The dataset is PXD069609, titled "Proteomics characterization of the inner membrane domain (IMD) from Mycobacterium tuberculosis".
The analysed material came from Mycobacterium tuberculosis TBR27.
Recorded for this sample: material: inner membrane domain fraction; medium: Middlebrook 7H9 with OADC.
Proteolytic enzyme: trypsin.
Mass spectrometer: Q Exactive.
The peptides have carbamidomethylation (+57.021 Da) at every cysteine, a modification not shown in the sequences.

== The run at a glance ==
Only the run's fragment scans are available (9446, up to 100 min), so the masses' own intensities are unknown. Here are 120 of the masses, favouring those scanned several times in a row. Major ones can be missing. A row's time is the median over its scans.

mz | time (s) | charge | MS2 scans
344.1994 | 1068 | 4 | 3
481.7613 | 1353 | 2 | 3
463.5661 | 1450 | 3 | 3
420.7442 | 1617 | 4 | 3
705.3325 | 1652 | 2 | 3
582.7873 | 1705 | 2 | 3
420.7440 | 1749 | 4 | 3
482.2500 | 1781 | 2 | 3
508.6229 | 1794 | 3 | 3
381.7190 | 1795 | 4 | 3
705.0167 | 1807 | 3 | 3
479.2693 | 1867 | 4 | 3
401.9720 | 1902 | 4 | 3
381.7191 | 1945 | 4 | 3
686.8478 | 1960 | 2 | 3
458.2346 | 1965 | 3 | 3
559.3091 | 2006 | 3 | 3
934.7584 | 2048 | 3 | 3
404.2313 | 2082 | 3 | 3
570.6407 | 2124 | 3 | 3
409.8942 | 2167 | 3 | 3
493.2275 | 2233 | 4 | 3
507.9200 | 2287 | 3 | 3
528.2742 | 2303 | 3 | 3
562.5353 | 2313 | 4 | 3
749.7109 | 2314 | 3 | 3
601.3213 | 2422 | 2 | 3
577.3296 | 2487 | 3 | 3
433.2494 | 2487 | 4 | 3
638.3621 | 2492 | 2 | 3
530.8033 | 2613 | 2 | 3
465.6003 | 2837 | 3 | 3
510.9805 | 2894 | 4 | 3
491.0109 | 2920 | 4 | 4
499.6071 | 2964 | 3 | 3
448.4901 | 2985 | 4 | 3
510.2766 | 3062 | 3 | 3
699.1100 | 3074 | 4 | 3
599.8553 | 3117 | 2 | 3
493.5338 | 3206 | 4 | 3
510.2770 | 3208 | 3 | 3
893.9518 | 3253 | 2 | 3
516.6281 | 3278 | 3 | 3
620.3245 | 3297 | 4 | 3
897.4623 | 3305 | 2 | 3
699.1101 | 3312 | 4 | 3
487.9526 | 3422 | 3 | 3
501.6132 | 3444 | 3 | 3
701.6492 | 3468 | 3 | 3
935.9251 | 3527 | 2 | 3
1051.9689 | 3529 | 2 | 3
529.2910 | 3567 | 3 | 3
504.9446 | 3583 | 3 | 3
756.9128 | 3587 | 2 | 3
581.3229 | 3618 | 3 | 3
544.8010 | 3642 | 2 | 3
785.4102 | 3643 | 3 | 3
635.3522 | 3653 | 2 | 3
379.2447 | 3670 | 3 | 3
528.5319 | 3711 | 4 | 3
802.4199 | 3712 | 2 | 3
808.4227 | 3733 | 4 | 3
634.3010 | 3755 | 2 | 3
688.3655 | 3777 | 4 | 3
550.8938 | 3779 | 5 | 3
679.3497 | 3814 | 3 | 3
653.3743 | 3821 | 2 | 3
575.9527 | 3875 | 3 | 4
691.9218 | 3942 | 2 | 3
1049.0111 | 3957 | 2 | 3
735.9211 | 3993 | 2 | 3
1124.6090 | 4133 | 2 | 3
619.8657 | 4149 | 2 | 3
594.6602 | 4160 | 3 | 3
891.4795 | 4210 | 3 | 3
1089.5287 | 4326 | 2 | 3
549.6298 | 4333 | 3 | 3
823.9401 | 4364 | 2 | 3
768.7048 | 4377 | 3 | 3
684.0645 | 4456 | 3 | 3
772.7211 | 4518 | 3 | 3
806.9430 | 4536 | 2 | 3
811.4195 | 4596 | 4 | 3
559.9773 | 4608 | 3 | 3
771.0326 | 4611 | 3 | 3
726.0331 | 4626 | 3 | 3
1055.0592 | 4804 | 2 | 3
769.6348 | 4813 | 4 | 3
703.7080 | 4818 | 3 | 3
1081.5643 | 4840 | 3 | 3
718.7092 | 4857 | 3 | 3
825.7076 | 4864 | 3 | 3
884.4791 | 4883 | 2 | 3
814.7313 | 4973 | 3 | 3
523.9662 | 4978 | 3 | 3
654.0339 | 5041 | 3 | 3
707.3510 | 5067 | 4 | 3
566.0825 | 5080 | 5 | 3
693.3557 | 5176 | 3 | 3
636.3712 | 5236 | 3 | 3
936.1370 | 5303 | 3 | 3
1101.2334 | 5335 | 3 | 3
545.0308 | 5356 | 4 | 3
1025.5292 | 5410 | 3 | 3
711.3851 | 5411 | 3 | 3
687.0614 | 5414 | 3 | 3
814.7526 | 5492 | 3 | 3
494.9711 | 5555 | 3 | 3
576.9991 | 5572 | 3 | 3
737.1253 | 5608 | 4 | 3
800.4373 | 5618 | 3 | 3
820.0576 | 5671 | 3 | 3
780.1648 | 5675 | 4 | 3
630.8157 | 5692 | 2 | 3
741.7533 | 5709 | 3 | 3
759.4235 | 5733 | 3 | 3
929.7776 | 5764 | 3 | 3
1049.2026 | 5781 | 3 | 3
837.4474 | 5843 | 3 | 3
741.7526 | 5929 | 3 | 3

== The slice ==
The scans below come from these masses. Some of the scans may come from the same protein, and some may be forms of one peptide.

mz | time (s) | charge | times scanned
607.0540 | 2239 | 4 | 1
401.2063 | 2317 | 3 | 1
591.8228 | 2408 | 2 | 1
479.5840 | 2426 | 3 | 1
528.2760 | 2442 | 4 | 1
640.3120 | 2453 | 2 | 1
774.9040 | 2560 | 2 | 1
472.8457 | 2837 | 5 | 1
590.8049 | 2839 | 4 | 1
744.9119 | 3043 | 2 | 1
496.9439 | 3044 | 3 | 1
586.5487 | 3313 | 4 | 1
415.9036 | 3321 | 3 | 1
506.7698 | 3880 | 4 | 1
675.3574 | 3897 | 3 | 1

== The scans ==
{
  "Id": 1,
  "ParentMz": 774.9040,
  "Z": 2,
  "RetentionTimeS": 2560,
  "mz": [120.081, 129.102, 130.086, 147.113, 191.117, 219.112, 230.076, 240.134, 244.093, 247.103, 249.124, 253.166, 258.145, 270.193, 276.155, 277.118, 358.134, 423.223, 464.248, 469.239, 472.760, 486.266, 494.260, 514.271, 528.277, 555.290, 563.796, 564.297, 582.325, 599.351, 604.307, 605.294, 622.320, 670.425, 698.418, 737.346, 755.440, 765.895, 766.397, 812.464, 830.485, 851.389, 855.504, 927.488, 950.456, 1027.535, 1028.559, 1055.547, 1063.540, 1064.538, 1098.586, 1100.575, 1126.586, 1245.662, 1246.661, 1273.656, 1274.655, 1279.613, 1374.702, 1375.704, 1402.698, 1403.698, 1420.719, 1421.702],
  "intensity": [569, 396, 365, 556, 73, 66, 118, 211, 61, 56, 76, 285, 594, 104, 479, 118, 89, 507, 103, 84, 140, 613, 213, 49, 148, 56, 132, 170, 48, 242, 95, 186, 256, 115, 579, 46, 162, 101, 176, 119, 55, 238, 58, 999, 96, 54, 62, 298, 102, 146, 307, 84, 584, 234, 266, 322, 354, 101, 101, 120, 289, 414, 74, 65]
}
Best match: LRTDLVGGDQAFEK
Reliability: confident
Source protein: Small ribosomal subunit protein uS4 (rpsD, P9WH35)
Peaks accounted for:
- 927.488: b9
- 486.266: b4
- 258.145: y2-H2O
- 1126.586: b11
- 698.418: b6
- 120.081: F immonium
- 147.113: y1
- 423.223: y3
- 276.155: y2
- 1403.698: b13 M+1
- 129.102: y1-H2O
- 130.086: y1-NH3
- 1274.655: b12 M+1
- 1273.656: b12
- 1098.586: a11
- 1055.547: b10
- 1402.698: b13
- 253.166: b2-NH3
- 1246.661: a12 M+1
- 622.320: y5
- 599.351: b5
- 851.389: y8
- 1245.662: a12
- 494.260: y4
- 605.294: y5-NH3
- 766.397: parent-NH3++
- 564.297: b11++ M+1
- 755.440: b7
- 528.277: b10++
- 563.796: b11++
- 1375.704: a13 M+1
- 812.464: b8
- 277.118: internal-FE
- 230.076: internal-GGD
- 670.425: a6
- 270.193: b2
- 464.248: b9++
- 1063.540: y10
- 1374.702: a13
- 1279.613: y12
- 765.895: parent-H2O++
- 950.456: y9
- 604.307: y5-H2O
- 358.134: internal-GGDQ
- 469.239: b4-NH3
- 249.124: internal-FE-CO
- 191.117: internal-AF-CO
- 219.112: internal-AF
- 244.093: internal-DQ
- 582.325: b5-NH3
- 737.346: y6

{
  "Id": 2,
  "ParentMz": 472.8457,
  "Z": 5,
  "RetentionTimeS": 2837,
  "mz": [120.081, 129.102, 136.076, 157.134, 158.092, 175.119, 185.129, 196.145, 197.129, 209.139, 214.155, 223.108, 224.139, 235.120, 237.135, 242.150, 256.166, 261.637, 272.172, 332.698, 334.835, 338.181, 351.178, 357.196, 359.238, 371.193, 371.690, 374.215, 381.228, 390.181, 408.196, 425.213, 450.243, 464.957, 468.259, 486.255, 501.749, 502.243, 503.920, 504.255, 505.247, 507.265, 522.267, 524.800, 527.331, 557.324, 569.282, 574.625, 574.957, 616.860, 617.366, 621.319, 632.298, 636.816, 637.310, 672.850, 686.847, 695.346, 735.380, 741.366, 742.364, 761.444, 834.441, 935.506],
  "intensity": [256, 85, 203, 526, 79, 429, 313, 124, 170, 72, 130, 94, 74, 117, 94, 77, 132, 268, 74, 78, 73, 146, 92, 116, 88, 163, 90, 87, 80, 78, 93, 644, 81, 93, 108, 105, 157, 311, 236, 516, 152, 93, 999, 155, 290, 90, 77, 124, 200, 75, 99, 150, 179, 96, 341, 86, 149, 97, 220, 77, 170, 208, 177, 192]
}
Best match: QLVSHGHFNVNGVHVNVPSYR
Reliability: fairly confident
Source protein: Small ribosomal subunit protein uS4 (rpsD, P9WH35)
Peaks accounted for:
- 522.267: y4
- 425.213: y3
- 504.255: y4-H2O
- 175.119: y1
- 637.310: b12-NH3++
- 502.243: b9-NH3++
- 261.637: y4++
- 120.081: F immonium
- 735.380: y6
- 136.076: Y immonium
- 834.441: y7
- 742.364: b7-NH3
- 197.129: internal-VP
- 371.193: b7-H2O++
- 501.749: b9-H2O++
- 505.247: y4-NH3
- 686.847: b13-NH3++
- 338.181: y2
- 214.155: a2
- 486.255: y8++
- 695.346: b13++
- 636.816: b12-H2O++
- 237.135: internal-VH
- 408.196: internal-NGVH
- 351.178: internal-HVN
- 371.690: b7-NH3++
- 450.243: internal-VHVN
- 158.092: y1-NH3
- 242.150: b2
- 741.366: b7-H2O
- 224.139: b2-H2O
- 209.139: internal-VH-CO

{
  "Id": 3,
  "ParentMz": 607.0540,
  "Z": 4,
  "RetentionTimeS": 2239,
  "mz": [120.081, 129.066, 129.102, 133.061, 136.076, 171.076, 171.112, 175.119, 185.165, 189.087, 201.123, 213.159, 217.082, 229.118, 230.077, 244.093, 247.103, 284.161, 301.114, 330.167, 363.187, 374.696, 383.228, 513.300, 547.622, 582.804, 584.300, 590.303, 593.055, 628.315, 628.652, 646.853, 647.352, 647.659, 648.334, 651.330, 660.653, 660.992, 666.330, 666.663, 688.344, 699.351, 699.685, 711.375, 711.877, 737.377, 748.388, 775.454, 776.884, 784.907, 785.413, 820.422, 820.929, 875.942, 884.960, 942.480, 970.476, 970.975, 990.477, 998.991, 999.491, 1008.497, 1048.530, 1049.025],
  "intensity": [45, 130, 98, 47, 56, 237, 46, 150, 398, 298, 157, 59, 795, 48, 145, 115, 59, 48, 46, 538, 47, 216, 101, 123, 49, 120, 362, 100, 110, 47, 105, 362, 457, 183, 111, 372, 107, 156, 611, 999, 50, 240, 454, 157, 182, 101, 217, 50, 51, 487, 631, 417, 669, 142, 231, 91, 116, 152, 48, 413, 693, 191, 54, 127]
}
Best match: TDLVGGDQAFEKRPYPPGQHGR
Reliability: confident
Source protein: Small ribosomal subunit protein uS4 (rpsD, P9WH35)
Peaks accounted for:
- 666.663: y18+++ M+1
- 217.082: b2
- 999.491: y18++ M+1
- 820.929: y14++ M+1
- 785.413: y13++ M+1
- 666.330: y18+++
- 330.167: b3
- 784.907: y13++
- 647.352: y11++ M+1
- 699.685: y19+++ M+1
- 820.422: y14++
- 998.991: y18++
- 185.165: internal-LV-CO
- 651.330: y6
- 646.853: y11++
- 189.087: a2
- 699.351: y19+++
- 748.388: y7
- 374.696: y7++
- 1008.497: y9
- 711.877: y12++ M+1
- 201.123: internal-DL-CO
- 711.375: y12++
- 970.975: y17++ M+1
- 175.119: y1
- 230.077: internal-GGD
- 875.942: y15-NH3++
- 1049.025: y19++ M+1
- 582.804: y10++
- 970.476: y17++
- 244.093: internal-DQ
- 628.652: y16+++ M+1
- 213.159: internal-LV
- 136.076: Y immonium
- 1048.530: y19++
- 229.118: internal-DL
- 990.477: y18-NH3++
- 628.315: y16+++
- 301.114: internal-GDQ
- 120.081: F immonium

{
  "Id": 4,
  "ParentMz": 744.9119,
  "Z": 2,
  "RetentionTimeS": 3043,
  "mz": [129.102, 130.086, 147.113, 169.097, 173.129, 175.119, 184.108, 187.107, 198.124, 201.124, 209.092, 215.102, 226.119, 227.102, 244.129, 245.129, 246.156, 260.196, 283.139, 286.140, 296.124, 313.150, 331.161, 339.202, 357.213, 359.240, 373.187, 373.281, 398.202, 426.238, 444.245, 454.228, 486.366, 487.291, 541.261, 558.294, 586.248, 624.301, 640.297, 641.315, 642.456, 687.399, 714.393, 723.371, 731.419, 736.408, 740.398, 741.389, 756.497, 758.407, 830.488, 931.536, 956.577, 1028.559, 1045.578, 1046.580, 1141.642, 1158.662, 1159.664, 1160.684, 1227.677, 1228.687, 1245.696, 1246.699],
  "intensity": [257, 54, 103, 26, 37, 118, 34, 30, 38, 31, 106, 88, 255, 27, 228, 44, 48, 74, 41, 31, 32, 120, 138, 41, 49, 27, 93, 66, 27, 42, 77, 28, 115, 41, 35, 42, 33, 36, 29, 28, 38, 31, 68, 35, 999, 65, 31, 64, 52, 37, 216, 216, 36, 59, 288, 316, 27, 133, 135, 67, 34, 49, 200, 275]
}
Best match: DKSLNTVPFQIAR
Reliability: confident
Source protein: Small ribosomal subunit protein uS4 (rpsD, P9WH35)
Peaks accounted for:
- 731.419: y6
- 1046.580: y9 M+1
- 1045.578: y9
- 1246.699: y11 M+1
- 226.119: b2-H2O
- 244.129: b2
- 830.488: y7
- 931.536: y8
- 1245.696: y11
- 331.161: b3
- 1159.664: y10 M+1
- 1158.662: y10
- 313.150: b3-H2O
- 175.119: y1
- 373.187: internal-PFQ
- 444.245: b4
- 714.393: y6-NH3
- 1160.684: y10 M+2
- 1028.559: y9-NH3
- 1228.687: y11-H2O M+1
- 246.156: y2
- 245.129: internal-PF
- 426.238: b4-H2O
- 758.407: b7
- 173.129: internal-SL-CO
- 541.261: b5-NH3
- 1227.677: y11-H2O
- 687.399: y12++
- 740.398: b7-H2O
- 201.124: internal-SL
- 359.240: y3
- 227.102: b2-NH3
- 1141.642: y10-NH3

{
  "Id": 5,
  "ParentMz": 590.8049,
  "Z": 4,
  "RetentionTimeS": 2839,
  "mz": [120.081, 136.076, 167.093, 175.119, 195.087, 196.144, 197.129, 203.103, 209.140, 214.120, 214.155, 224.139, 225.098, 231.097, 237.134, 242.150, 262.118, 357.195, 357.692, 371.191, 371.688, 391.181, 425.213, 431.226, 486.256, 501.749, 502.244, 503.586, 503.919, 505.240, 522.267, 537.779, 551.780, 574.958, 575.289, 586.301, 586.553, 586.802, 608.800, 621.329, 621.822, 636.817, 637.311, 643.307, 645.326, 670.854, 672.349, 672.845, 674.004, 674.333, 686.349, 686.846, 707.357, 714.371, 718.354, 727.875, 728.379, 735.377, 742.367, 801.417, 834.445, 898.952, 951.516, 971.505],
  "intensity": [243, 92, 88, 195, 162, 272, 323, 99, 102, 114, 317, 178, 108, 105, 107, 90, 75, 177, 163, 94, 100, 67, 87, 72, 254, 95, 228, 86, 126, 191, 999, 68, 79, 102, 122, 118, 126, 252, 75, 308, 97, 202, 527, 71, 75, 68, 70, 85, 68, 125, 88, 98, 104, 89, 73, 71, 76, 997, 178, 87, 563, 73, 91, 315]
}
Same neutral mass as scan 2, at another charge and at about the same time. Recurring here: that scan's b2, y1, y3, y4, y6, y7 and y8++.
Best match: QLVSHGHFNVNGVHVNVPSYR
Reliability: confident
Source protein: Small ribosomal subunit protein uS4 (rpsD, P9WH35)
Peaks accounted for:
- 522.267: y4
- 735.377: y6
- 834.445: y7
- 637.311: b12-NH3++
- 197.129: internal-VP
- 214.155: a2
- 971.505: y8
- 621.329: y5
- 486.256: y8++
- 586.802: parent-NH3++++ M+1
- 120.081: F immonium
- 502.244: b9-NH3++
- 636.817: b12-H2O++
- 175.119: y1
- 505.240: y4-NH3
- 742.367: b7-NH3
- 224.139: b2-H2O
- 195.087: internal-HG
- 586.553: parent-NH3++++
- 674.333: y18+++ M+1
- 586.301: parent-H2O++++
- 214.120: internal-NV
- 225.098: internal-SH
- 237.134: internal-VH
- 209.140: internal-VH-CO
- 371.688: b7-NH3++
- 686.846: b13-NH3++
- 501.749: b9-H2O++
- 371.191: b7-H2O++
- 136.076: Y immonium
- 242.150: b2
- 686.349: b13-H2O++
- 167.093: internal-HG-CO
- 801.417: y14++
- 425.213: y3
- 551.780: b10-NH3++
- 728.379: y13++ M+1
- 608.800: b11-NH3++
- 262.118: internal-FN
- 718.354: y6-NH3
- 727.875: y13++
- 670.854: y12++
- 674.004: y18+++

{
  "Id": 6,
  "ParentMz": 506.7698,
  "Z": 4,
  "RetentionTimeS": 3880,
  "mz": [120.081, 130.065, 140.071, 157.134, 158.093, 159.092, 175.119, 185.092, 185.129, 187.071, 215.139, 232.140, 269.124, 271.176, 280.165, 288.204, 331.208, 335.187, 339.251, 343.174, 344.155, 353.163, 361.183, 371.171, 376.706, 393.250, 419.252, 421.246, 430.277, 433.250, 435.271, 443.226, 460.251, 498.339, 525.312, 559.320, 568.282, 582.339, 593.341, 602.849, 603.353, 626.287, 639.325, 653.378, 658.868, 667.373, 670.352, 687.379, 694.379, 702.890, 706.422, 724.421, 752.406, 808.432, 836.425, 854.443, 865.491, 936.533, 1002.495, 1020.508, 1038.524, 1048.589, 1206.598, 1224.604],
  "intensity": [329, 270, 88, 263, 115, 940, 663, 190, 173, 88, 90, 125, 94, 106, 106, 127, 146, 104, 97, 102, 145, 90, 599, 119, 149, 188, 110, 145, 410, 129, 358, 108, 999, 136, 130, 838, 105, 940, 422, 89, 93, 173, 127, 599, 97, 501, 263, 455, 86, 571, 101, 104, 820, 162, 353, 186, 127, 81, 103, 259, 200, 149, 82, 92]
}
Best match: ETAGERPIPSWLQVVGER
Reliability: confident
Source protein: Small ribosomal subunit protein uS4 (rpsD, P9WH35)
Peaks accounted for:
- 460.251: y4
- 159.092: W immonium
- 559.320: y5
- 175.119: y1
- 361.183: y3
- 687.379: y6
- 836.425: b8-H2O
- 670.352: y6-NH3
- 1020.508: b10-H2O
- 1038.524: b10
- 185.092: internal-PS
- 854.443: b8
- 626.287: b6-H2O
- 344.155: y3-NH3
- 371.171: internal-PSW
- 158.093: y1-NH3
- 443.226: y4-NH3
- 280.165: y5++
- 335.187: y6-H2O++
- 343.174: y3-H2O
- 1224.604: b11
- 353.163: internal-PSW-H2O
- 187.071: internal-GE
- 1206.598: b11-H2O

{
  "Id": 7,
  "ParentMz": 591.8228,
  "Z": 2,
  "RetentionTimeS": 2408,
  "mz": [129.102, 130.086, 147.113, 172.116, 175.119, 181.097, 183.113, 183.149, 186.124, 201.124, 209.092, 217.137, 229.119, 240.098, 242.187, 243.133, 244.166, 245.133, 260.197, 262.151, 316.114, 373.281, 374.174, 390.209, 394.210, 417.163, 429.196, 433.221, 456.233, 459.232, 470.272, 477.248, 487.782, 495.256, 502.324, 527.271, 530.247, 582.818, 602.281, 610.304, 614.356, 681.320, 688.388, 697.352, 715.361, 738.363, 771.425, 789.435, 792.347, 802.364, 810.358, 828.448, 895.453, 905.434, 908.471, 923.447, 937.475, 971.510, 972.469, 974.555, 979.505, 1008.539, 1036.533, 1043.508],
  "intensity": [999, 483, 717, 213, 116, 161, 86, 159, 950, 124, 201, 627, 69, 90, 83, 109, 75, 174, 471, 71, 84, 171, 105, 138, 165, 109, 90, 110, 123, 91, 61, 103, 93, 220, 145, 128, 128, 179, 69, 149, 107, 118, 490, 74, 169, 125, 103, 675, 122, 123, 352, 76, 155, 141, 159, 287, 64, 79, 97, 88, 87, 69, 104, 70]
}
Best match: (pyro)-QPGKTGEELLK
Reliability: confident
Source protein: Small ribosomal subunit protein uS4 (rpsD, P9WH35)
Peaks accounted for:
- 129.102: y1-H2O
- 186.124: internal-GK
- 147.113: y1
- 789.435: y7
- 688.388: y6
- 130.086: y1-NH3
- 260.197: y2
- 810.358: b8
- 923.447: b9
- 495.256: b5
- 209.092: b2
- 582.818: parent-H2O++
- 373.281: y3
- 394.210: b4
- 181.097: a2
- 895.453: a9
- 502.324: y4
- 905.434: b9-H2O
- 792.347: b8-H2O
- 681.320: b7
- 243.133: internal-EL
- 417.163: internal-TGEE
- 1036.533: b10
- 771.425: y7-H2O
- 477.248: b5-H2O
- 487.782: y9++
- 429.196: internal-GEEL
- 974.555: y9
- 316.114: internal-GEE
- 242.187: y2-H2O
- 1008.539: a10

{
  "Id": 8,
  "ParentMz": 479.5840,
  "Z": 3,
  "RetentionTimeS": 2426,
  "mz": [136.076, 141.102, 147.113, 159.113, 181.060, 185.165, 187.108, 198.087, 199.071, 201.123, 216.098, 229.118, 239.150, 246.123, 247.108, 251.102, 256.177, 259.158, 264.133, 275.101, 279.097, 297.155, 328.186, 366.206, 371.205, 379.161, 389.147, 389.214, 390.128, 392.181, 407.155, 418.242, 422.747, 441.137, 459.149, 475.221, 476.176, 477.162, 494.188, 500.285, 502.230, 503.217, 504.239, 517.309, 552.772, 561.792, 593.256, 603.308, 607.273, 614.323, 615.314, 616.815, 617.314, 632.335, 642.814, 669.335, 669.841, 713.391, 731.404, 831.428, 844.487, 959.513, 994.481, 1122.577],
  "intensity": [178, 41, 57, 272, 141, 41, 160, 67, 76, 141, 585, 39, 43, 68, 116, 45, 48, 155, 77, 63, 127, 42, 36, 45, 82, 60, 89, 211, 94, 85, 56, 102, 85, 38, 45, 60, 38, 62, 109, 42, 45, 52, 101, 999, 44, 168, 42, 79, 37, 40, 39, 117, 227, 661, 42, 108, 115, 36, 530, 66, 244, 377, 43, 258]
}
Best match: VSQYDIVDVRDK
Reliability: confident
Source protein: Small ribosomal subunit protein uS4 (rpsD, P9WH35)
Peaks accounted for:
- 517.309: y4
- 632.335: y5
- 216.098: internal-SQ
- 731.404: y6
- 959.513: y8
- 159.113: a2
- 1122.577: y9
- 844.487: y7
- 617.314: y10-NH3++
- 136.076: Y immonium
- 561.792: y9++
- 187.108: b2
- 259.158: y4++
- 201.123: internal-DI-CO
- 279.097: internal-YD
- 616.815: y10-H2O++
- 669.841: y11++ M+1
- 494.188: internal-SQYD
- 669.335: y11++
- 418.242: y3
- 422.747: y7++
- 392.181: internal-YDI
- 371.205: internal-DVR
- 198.087: internal-SQ-H2O
- 379.161: internal-SQY
- 147.113: y1
- 407.155: internal-QYD
- 256.177: internal-VR
- 366.206: y6++
- 251.102: internal-YD-CO
- 297.155: b3-H2O
- 500.285: y4-NH3
- 593.256: b5
- 614.323: y5-H2O
- 229.118: internal-DI
- 615.314: y5-NH3
- 713.391: y6-H2O
- 328.186: internal-DIV

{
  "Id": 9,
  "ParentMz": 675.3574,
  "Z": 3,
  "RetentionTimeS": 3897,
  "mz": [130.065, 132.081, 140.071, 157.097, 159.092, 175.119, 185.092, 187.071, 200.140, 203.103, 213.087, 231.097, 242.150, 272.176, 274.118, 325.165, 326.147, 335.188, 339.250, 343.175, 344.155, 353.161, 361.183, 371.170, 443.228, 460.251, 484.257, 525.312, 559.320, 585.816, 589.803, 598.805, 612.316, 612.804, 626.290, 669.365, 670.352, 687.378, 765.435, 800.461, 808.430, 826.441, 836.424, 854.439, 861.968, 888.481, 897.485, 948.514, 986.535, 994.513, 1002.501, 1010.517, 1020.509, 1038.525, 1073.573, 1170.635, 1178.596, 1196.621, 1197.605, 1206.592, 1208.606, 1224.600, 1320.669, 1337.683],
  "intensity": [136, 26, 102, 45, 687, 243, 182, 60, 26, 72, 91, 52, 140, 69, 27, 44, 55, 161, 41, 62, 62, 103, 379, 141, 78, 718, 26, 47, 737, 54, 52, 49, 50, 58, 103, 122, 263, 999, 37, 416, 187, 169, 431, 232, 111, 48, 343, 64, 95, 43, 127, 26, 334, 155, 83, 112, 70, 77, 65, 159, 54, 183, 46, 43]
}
Same neutral mass as scan 6, at another charge and at about the same time. Recurring here: scan 6's b8, b10, b11, y1, y3, y4, y5 and y6.
Best match: ETAGERPIPSWLQVVGER
Reliability: confident
Source protein: Small ribosomal subunit protein uS4 (rpsD, P9WH35)
Peaks accounted for:
- 687.378: y6
- 559.320: y5
- 460.251: y4
- 159.092: W immonium
- 836.424: b8-H2O
- 800.461: y7
- 361.183: y3
- 897.485: y16++
- 1020.509: b10-H2O
- 670.352: y6-NH3
- 175.119: y1
- 854.439: b8
- 1224.600: b11
- 185.092: internal-PS
- 826.441: a8
- 335.188: y6-H2O++
- 1206.592: b11-H2O
- 1038.525: b10
- 371.170: internal-PSW
- 242.150: internal-LQ
- 1170.635: y10
- 861.968: y15++
- 626.290: b6-H2O
- 353.161: internal-PSW-H2O
- 986.535: y8
- 213.087: b2-H2O
- 1073.573: y9
- 443.228: y4-NH3
- 1196.621: a11
- 203.103: a2
- 1197.605: a11 M+1
- 343.175: y3-H2O
- 344.155: y3-NH3
- 187.071: internal-GE
- 612.804: b11++
- 585.816: y10++
- 231.097: b2
- 612.316: internal-PSWLQ
- 888.481: y16-H2O++
- 1320.669: b12-NH3
- 157.097: internal-VG
- 1337.683: b12
- 274.118: internal-SW
- 1010.517: a10
- 484.257: internal-IPSW

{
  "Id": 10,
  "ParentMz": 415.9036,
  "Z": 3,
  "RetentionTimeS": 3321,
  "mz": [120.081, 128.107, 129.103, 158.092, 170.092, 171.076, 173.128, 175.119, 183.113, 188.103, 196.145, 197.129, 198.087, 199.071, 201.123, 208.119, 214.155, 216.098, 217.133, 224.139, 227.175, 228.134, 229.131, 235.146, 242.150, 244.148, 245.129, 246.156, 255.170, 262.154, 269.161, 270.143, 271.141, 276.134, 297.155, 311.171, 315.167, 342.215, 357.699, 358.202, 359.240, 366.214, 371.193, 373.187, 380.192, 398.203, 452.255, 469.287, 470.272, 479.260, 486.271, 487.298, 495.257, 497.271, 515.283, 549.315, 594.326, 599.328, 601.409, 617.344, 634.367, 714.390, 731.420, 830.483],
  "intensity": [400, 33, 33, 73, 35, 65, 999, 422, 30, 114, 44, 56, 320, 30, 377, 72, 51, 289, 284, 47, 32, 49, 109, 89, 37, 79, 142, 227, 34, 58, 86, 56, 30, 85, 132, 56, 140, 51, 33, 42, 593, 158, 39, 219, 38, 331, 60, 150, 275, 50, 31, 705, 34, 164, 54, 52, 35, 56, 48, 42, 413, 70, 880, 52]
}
Relative to scan 4, the neutral mass is about 243.12 Da lighter. Recurring here: scan 4's y1, y2, y3, y6 and y7. Moved by the same mass: scan 4's b4 to 201.123 (b2 here), b7 to 515.283 (b5 here).
Best match: SLNTVPFQIAR
Reliability: confident
Source protein: Small ribosomal subunit protein uS4 (rpsD, P9WH35)
Peaks accounted for:
- 173.128: a2
- 731.420: y6
- 487.298: y4
- 359.240: y3
- 175.119: y1
- 634.367: y5
- 120.081: F immonium
- 201.123: b2
- 398.203: b4-H2O
- 198.087: internal-NT-H2O
- 216.098: internal-NT
- 217.133: internal-PF-CO
- 470.272: y4-NH3
- 246.156: y2
- 373.187: internal-PFQ
- 497.271: b5-H2O
- 366.214: y6++
- 469.287: y4-H2O
- 245.129: internal-PF
- 315.167: b3
- 297.155: b3-H2O
- 188.103: internal-NT-CO
- 229.131: y2-NH3
- 276.134: internal-FQ
- 158.092: y1-NH3
- 714.390: y6-NH3
- 197.129: internal-VP
- 515.283: b5
- 830.483: y7
- 214.155: internal-QI-CO
- 342.215: y3-NH3
- 228.134: internal-LN
- 617.344: y5-NH3
- 242.150: internal-QI
- 594.326: b6-H2O
- 357.699: y6-NH3++
- 486.271: internal-PFQI
- 183.113: b2-H2O

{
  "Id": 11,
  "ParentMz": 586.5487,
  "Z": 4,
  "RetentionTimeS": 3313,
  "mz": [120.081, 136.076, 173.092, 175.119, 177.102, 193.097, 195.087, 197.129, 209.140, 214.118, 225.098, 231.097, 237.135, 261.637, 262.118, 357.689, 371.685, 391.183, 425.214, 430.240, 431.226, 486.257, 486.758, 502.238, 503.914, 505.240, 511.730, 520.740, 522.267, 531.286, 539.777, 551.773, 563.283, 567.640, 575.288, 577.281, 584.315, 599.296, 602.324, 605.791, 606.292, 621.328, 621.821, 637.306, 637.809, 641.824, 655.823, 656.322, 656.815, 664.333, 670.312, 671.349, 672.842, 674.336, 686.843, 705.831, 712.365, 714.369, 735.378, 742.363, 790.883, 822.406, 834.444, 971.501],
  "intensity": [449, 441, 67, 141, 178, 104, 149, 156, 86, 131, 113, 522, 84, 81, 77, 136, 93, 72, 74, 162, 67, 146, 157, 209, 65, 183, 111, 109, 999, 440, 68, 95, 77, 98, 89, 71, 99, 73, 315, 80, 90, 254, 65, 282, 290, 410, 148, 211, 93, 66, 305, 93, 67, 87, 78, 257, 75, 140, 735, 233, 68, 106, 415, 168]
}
Against scan 5, the neutral mass is about 17.02 Da lighter. Shared peaks include that scan's y1, y3, y4, y5, y6, y7, y8 and y8++.
Best match: (pyro)-QLVSHGHFNVNGVHVNVPSYR
Reliability: confident
Source protein: Small ribosomal subunit protein uS4 (rpsD, P9WH35)
Peaks accounted for:
- 522.267: y4
- 735.378: y6
- 120.081: F immonium
- 136.076: Y immonium
- 834.444: y7
- 637.809: b12++ M+1
- 637.306: b12++
- 621.328: y5
- 742.363: b7
- 502.238: b9++
- 505.240: y4-NH3
- 971.501: y8
- 486.758: y8++ M+1
- 197.129: a2
- 195.087: internal-HG
- 486.257: y8++
- 175.119: y1
- 714.369: a7
- 214.118: internal-NV
- 225.098: internal-SH
- 551.773: b10++
- 371.685: b7++
- 209.140: internal-VH-CO
- 237.135: internal-VH
- 261.637: y4++
- 686.843: b13++
- 262.118: internal-FN
- 425.214: y3
- 503.914: b14+++

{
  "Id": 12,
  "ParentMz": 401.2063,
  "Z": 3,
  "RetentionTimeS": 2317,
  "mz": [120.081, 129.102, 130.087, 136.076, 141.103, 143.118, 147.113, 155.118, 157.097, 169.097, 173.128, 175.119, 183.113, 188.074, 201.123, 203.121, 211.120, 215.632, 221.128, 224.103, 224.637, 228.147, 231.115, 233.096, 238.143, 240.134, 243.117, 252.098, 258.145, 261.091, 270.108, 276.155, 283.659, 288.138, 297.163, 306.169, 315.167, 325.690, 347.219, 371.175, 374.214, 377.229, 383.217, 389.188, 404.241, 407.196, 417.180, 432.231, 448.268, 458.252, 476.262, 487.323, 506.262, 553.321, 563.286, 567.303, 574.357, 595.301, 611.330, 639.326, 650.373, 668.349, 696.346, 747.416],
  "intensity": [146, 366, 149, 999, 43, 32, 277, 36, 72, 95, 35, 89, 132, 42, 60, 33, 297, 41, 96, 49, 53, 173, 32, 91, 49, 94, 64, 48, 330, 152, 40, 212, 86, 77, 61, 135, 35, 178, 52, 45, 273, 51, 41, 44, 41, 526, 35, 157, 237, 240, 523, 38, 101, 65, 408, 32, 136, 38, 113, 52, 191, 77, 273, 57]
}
Best match: ARFTYGVMEK
Reliability: confident
Source protein: Small ribosomal subunit protein uS4 (rpsD, P9WH35)
Peaks accounted for:
- 136.076: Y immonium
- 407.196: y3
- 476.262: b4
- 563.286: y5
- 129.102: y1-H2O
- 258.145: y2-H2O
- 211.120: b2-NH3
- 147.113: y1
- 696.346: b6
- 458.252: b4-H2O
- 448.268: a4
- 276.155: y2
- 228.147: b2
- 261.091: internal-ME
- 130.087: y1-NH3
- 120.081: F immonium
- 611.330: a5
- 506.262: y4
- 233.096: internal-ME-CO
- 288.138: internal-GVM
- 668.349: a6
- 157.097: internal-GV
- 347.219: a3
- 639.326: b5
- 389.188: y3-H2O
- 417.180: internal-GVME
- 203.121: internal-VM-CO
- 231.115: internal-VM
Another precursor seems to contribute: DGPAIPPGIHAR, charge 3, m/z 400.89; its peaks: y1 175.119, b3 270.108, y3 383.217, y5 553.321, y6 650.373, y7 747.416

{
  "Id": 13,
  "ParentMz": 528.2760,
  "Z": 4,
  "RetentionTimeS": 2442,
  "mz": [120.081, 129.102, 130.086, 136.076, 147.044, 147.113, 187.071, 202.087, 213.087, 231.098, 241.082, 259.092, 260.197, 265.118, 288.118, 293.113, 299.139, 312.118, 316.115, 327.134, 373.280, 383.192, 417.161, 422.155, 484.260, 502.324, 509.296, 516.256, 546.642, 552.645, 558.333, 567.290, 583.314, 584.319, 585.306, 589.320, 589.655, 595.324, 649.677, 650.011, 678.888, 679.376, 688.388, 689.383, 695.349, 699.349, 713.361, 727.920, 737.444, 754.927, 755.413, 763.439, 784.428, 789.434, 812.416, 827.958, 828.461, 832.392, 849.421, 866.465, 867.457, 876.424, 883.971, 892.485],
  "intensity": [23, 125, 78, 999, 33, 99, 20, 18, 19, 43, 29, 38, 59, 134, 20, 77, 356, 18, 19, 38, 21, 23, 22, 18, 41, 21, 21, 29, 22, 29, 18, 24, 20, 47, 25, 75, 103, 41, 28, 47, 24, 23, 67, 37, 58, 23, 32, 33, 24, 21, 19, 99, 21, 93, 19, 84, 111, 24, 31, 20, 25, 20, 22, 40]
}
Compared with scan 7, the neutral mass is about 927.44 Da heavier. The peaks in common include scan 7's y1, y2, y3, y4, y6 and y7.
Best match: YYEEAVRQPGKTGEELLK
Reliability: confident
Source protein: Small ribosomal subunit protein uS4 (rpsD, P9WH35)
Peaks accounted for:
- 136.076: Y immonium
- 299.139: a2
- 265.118: internal-YE-CO
- 129.102: y1-H2O
- 828.461: y15++ M+1
- 763.439: y14++
- 147.113: y1
- 789.434: y7
- 827.958: y15++
- 130.086: y1-NH3
- 293.113: internal-YE
- 688.388: y6
- 260.197: y2
- 650.011: y17+++ M+1
- 231.098: internal-EE-CO
- 595.324: y16+++
- 892.485: y16++
- 327.134: b2
- 259.092: internal-EE
- 689.383: y6 M+1
- 727.920: y13++
- 241.082: internal-EE-H2O
- 649.677: y17+++
- 883.971: y16-NH3++
- 417.161: internal-TGEE
- 754.927: y14-NH3++
- 373.280: y3
- 509.296: y14+++
- 502.324: y4
- 187.071: internal-GE
- 288.118: internal-TGE
- 316.115: internal-GEE
- 422.155: internal-YEE

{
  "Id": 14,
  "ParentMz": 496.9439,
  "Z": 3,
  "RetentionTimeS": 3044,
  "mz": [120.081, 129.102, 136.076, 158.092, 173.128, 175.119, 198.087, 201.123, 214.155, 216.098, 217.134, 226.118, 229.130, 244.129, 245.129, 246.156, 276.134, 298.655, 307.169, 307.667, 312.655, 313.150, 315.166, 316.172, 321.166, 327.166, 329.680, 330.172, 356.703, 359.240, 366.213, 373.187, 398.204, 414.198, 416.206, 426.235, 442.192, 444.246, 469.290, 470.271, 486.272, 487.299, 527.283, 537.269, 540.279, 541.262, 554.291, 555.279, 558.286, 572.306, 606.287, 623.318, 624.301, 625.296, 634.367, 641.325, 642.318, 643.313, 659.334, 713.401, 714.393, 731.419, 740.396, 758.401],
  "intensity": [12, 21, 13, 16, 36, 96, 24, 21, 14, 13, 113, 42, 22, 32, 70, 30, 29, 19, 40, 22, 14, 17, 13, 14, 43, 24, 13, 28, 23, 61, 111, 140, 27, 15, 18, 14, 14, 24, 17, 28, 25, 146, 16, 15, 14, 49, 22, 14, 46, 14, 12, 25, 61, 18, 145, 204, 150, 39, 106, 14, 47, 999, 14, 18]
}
The same neutral mass as scan 4, at another charge and at about the same time. The peaks in common include scan 4's b2, b4, b7, y1, y2, y3 and y6.
Best match: DKSLNTVPFQIAR
Reliability: confident
Source protein: Small ribosomal subunit protein uS4 (rpsD, P9WH35)
Peaks accounted for:
- 731.419: y6
- 641.325: b6-H2O
- 642.318: b6-H2O M+1
- 487.299: y4
- 634.367: y5
- 373.187: internal-PFQ
- 217.134: internal-PF-CO
- 366.213: y6++
- 659.334: b6
- 175.119: y1
- 245.129: internal-PF
- 359.240: y3
- 541.262: b5-NH3
- 714.393: y6-NH3
- 558.286: b5
- 321.166: b6-H2O++
- 226.118: b2-H2O
- 643.313: b6-H2O M+2
- 173.128: internal-SL-CO
- 244.129: b2
- 246.156: y2
- 276.134: internal-FQ
- 330.172: b6++
- 470.271: y4-NH3
- 486.272: internal-PFQI
- 198.087: internal-NT-H2O
- 444.246: b4
- 229.130: y2-NH3
- 201.123: internal-SL
- 758.401: b7
- 313.150: b3-H2O
- 469.290: y4-H2O
- 158.092: y1-NH3
- 740.396: b7-H2O
- 540.279: b5-H2O
- 426.235: b4-H2O
- 315.166: internal-SLN
- 216.098: internal-NT
- 120.081: F immonium

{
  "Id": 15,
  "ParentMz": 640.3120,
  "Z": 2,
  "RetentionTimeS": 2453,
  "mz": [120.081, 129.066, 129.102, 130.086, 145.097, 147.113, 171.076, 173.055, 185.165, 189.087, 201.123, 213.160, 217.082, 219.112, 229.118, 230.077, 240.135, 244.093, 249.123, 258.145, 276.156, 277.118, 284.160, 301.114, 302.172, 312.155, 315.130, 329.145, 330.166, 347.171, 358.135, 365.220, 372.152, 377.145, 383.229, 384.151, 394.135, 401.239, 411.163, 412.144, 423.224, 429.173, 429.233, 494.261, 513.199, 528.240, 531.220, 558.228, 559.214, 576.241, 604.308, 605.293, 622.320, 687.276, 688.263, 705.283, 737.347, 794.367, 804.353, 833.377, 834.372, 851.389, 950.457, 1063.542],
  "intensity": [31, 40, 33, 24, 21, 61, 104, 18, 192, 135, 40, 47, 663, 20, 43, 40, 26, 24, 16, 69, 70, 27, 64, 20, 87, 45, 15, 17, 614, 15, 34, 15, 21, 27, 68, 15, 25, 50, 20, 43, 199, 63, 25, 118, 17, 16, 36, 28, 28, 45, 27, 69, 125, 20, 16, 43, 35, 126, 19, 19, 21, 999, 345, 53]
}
Compared with scan 1, this peptide measures about 269.18 Da lighter. Shared peaks include scan 1's y2, y3, y4, y5, y6, y8, y9 and y10. Moved by the same mass: scan 1's b4 to 217.082 (b2 here), b5 to 330.166 (b3 here), b6 to 429.233 (b4 here).
Best match: TDLVGGDQAFEK
Reliability: confident
Source protein: Small ribosomal subunit protein uS4 (rpsD, P9WH35)
Peaks accounted for:
- 851.389: y8
- 217.082: b2
- 330.166: b3
- 950.457: y9
- 423.224: y3
- 185.165: internal-LV-CO
- 189.087: a2
- 794.367: y7
- 622.320: y5
- 494.261: y4
- 302.172: a3
- 276.156: y2
- 258.145: y2-H2O
- 605.293: y5-NH3
- 147.113: y1
- 1063.542: y10
- 401.239: a4
- 213.160: internal-LV
- 312.155: b3-H2O
- 229.118: internal-DL
- 230.077: internal-GGD
- 201.123: internal-DL-CO
- 737.347: y6
- 358.135: internal-GGDQ
- 129.102: y1-H2O
- 120.081: F immonium
- 277.118: internal-FE
- 604.308: y5-H2O
- 429.233: b4
- 244.093: internal-DQ
- 130.086: y1-NH3
- 372.152: internal-GDQA
- 301.114: internal-GDQ
- 219.112: internal-AF
- 833.377: y8-H2O
- 173.055: internal-GD
- 329.145: internal-VGGD
- 249.123: internal-FE-CO
- 315.130: internal-DQA
- 347.171: internal-QAF

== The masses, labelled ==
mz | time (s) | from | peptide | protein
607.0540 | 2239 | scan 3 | TDLVGGDQAFEKRPYPPGQHGR | rpsD
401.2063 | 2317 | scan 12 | ARFTYGVMEK | rpsD
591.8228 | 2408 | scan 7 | (pyro)-QPGKTGEELLK | rpsD
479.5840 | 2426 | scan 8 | VSQYDIVDVRDK | rpsD
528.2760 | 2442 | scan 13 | YYEEAVRQPGKTGEELLK | rpsD
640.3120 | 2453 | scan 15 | TDLVGGDQAFEK | rpsD
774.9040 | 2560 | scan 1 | LRTDLVGGDQAFEK | rpsD
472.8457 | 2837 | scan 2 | QLVSHGHFNVNGVHVNVPSYR | rpsD
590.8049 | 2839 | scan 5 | QLVSHGHFNVNGVHVNVPSYR | rpsD
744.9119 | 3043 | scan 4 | DKSLNTVPFQIAR | rpsD
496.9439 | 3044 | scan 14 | DKSLNTVPFQIAR | rpsD
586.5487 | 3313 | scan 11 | (pyro)-QLVSHGHFNVNGVHVNVPSYR | rpsD
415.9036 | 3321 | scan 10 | SLNTVPFQIAR | rpsD
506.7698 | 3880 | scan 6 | ETAGERPIPSWLQVVGER | rpsD
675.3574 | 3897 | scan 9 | ETAGERPIPSWLQVVGER | rpsD

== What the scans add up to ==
- Scans 1, 2, 3, 4, 5, 6, 7, 8, 9, 10, 11, 12, 13, 14 and 15: 11 peptides of Small ribosomal subunit protein uS4 (rpsD, P9WH35). These scans cover residues 15-38, 56-65, 70-87 and 111-172 of its 201 residues.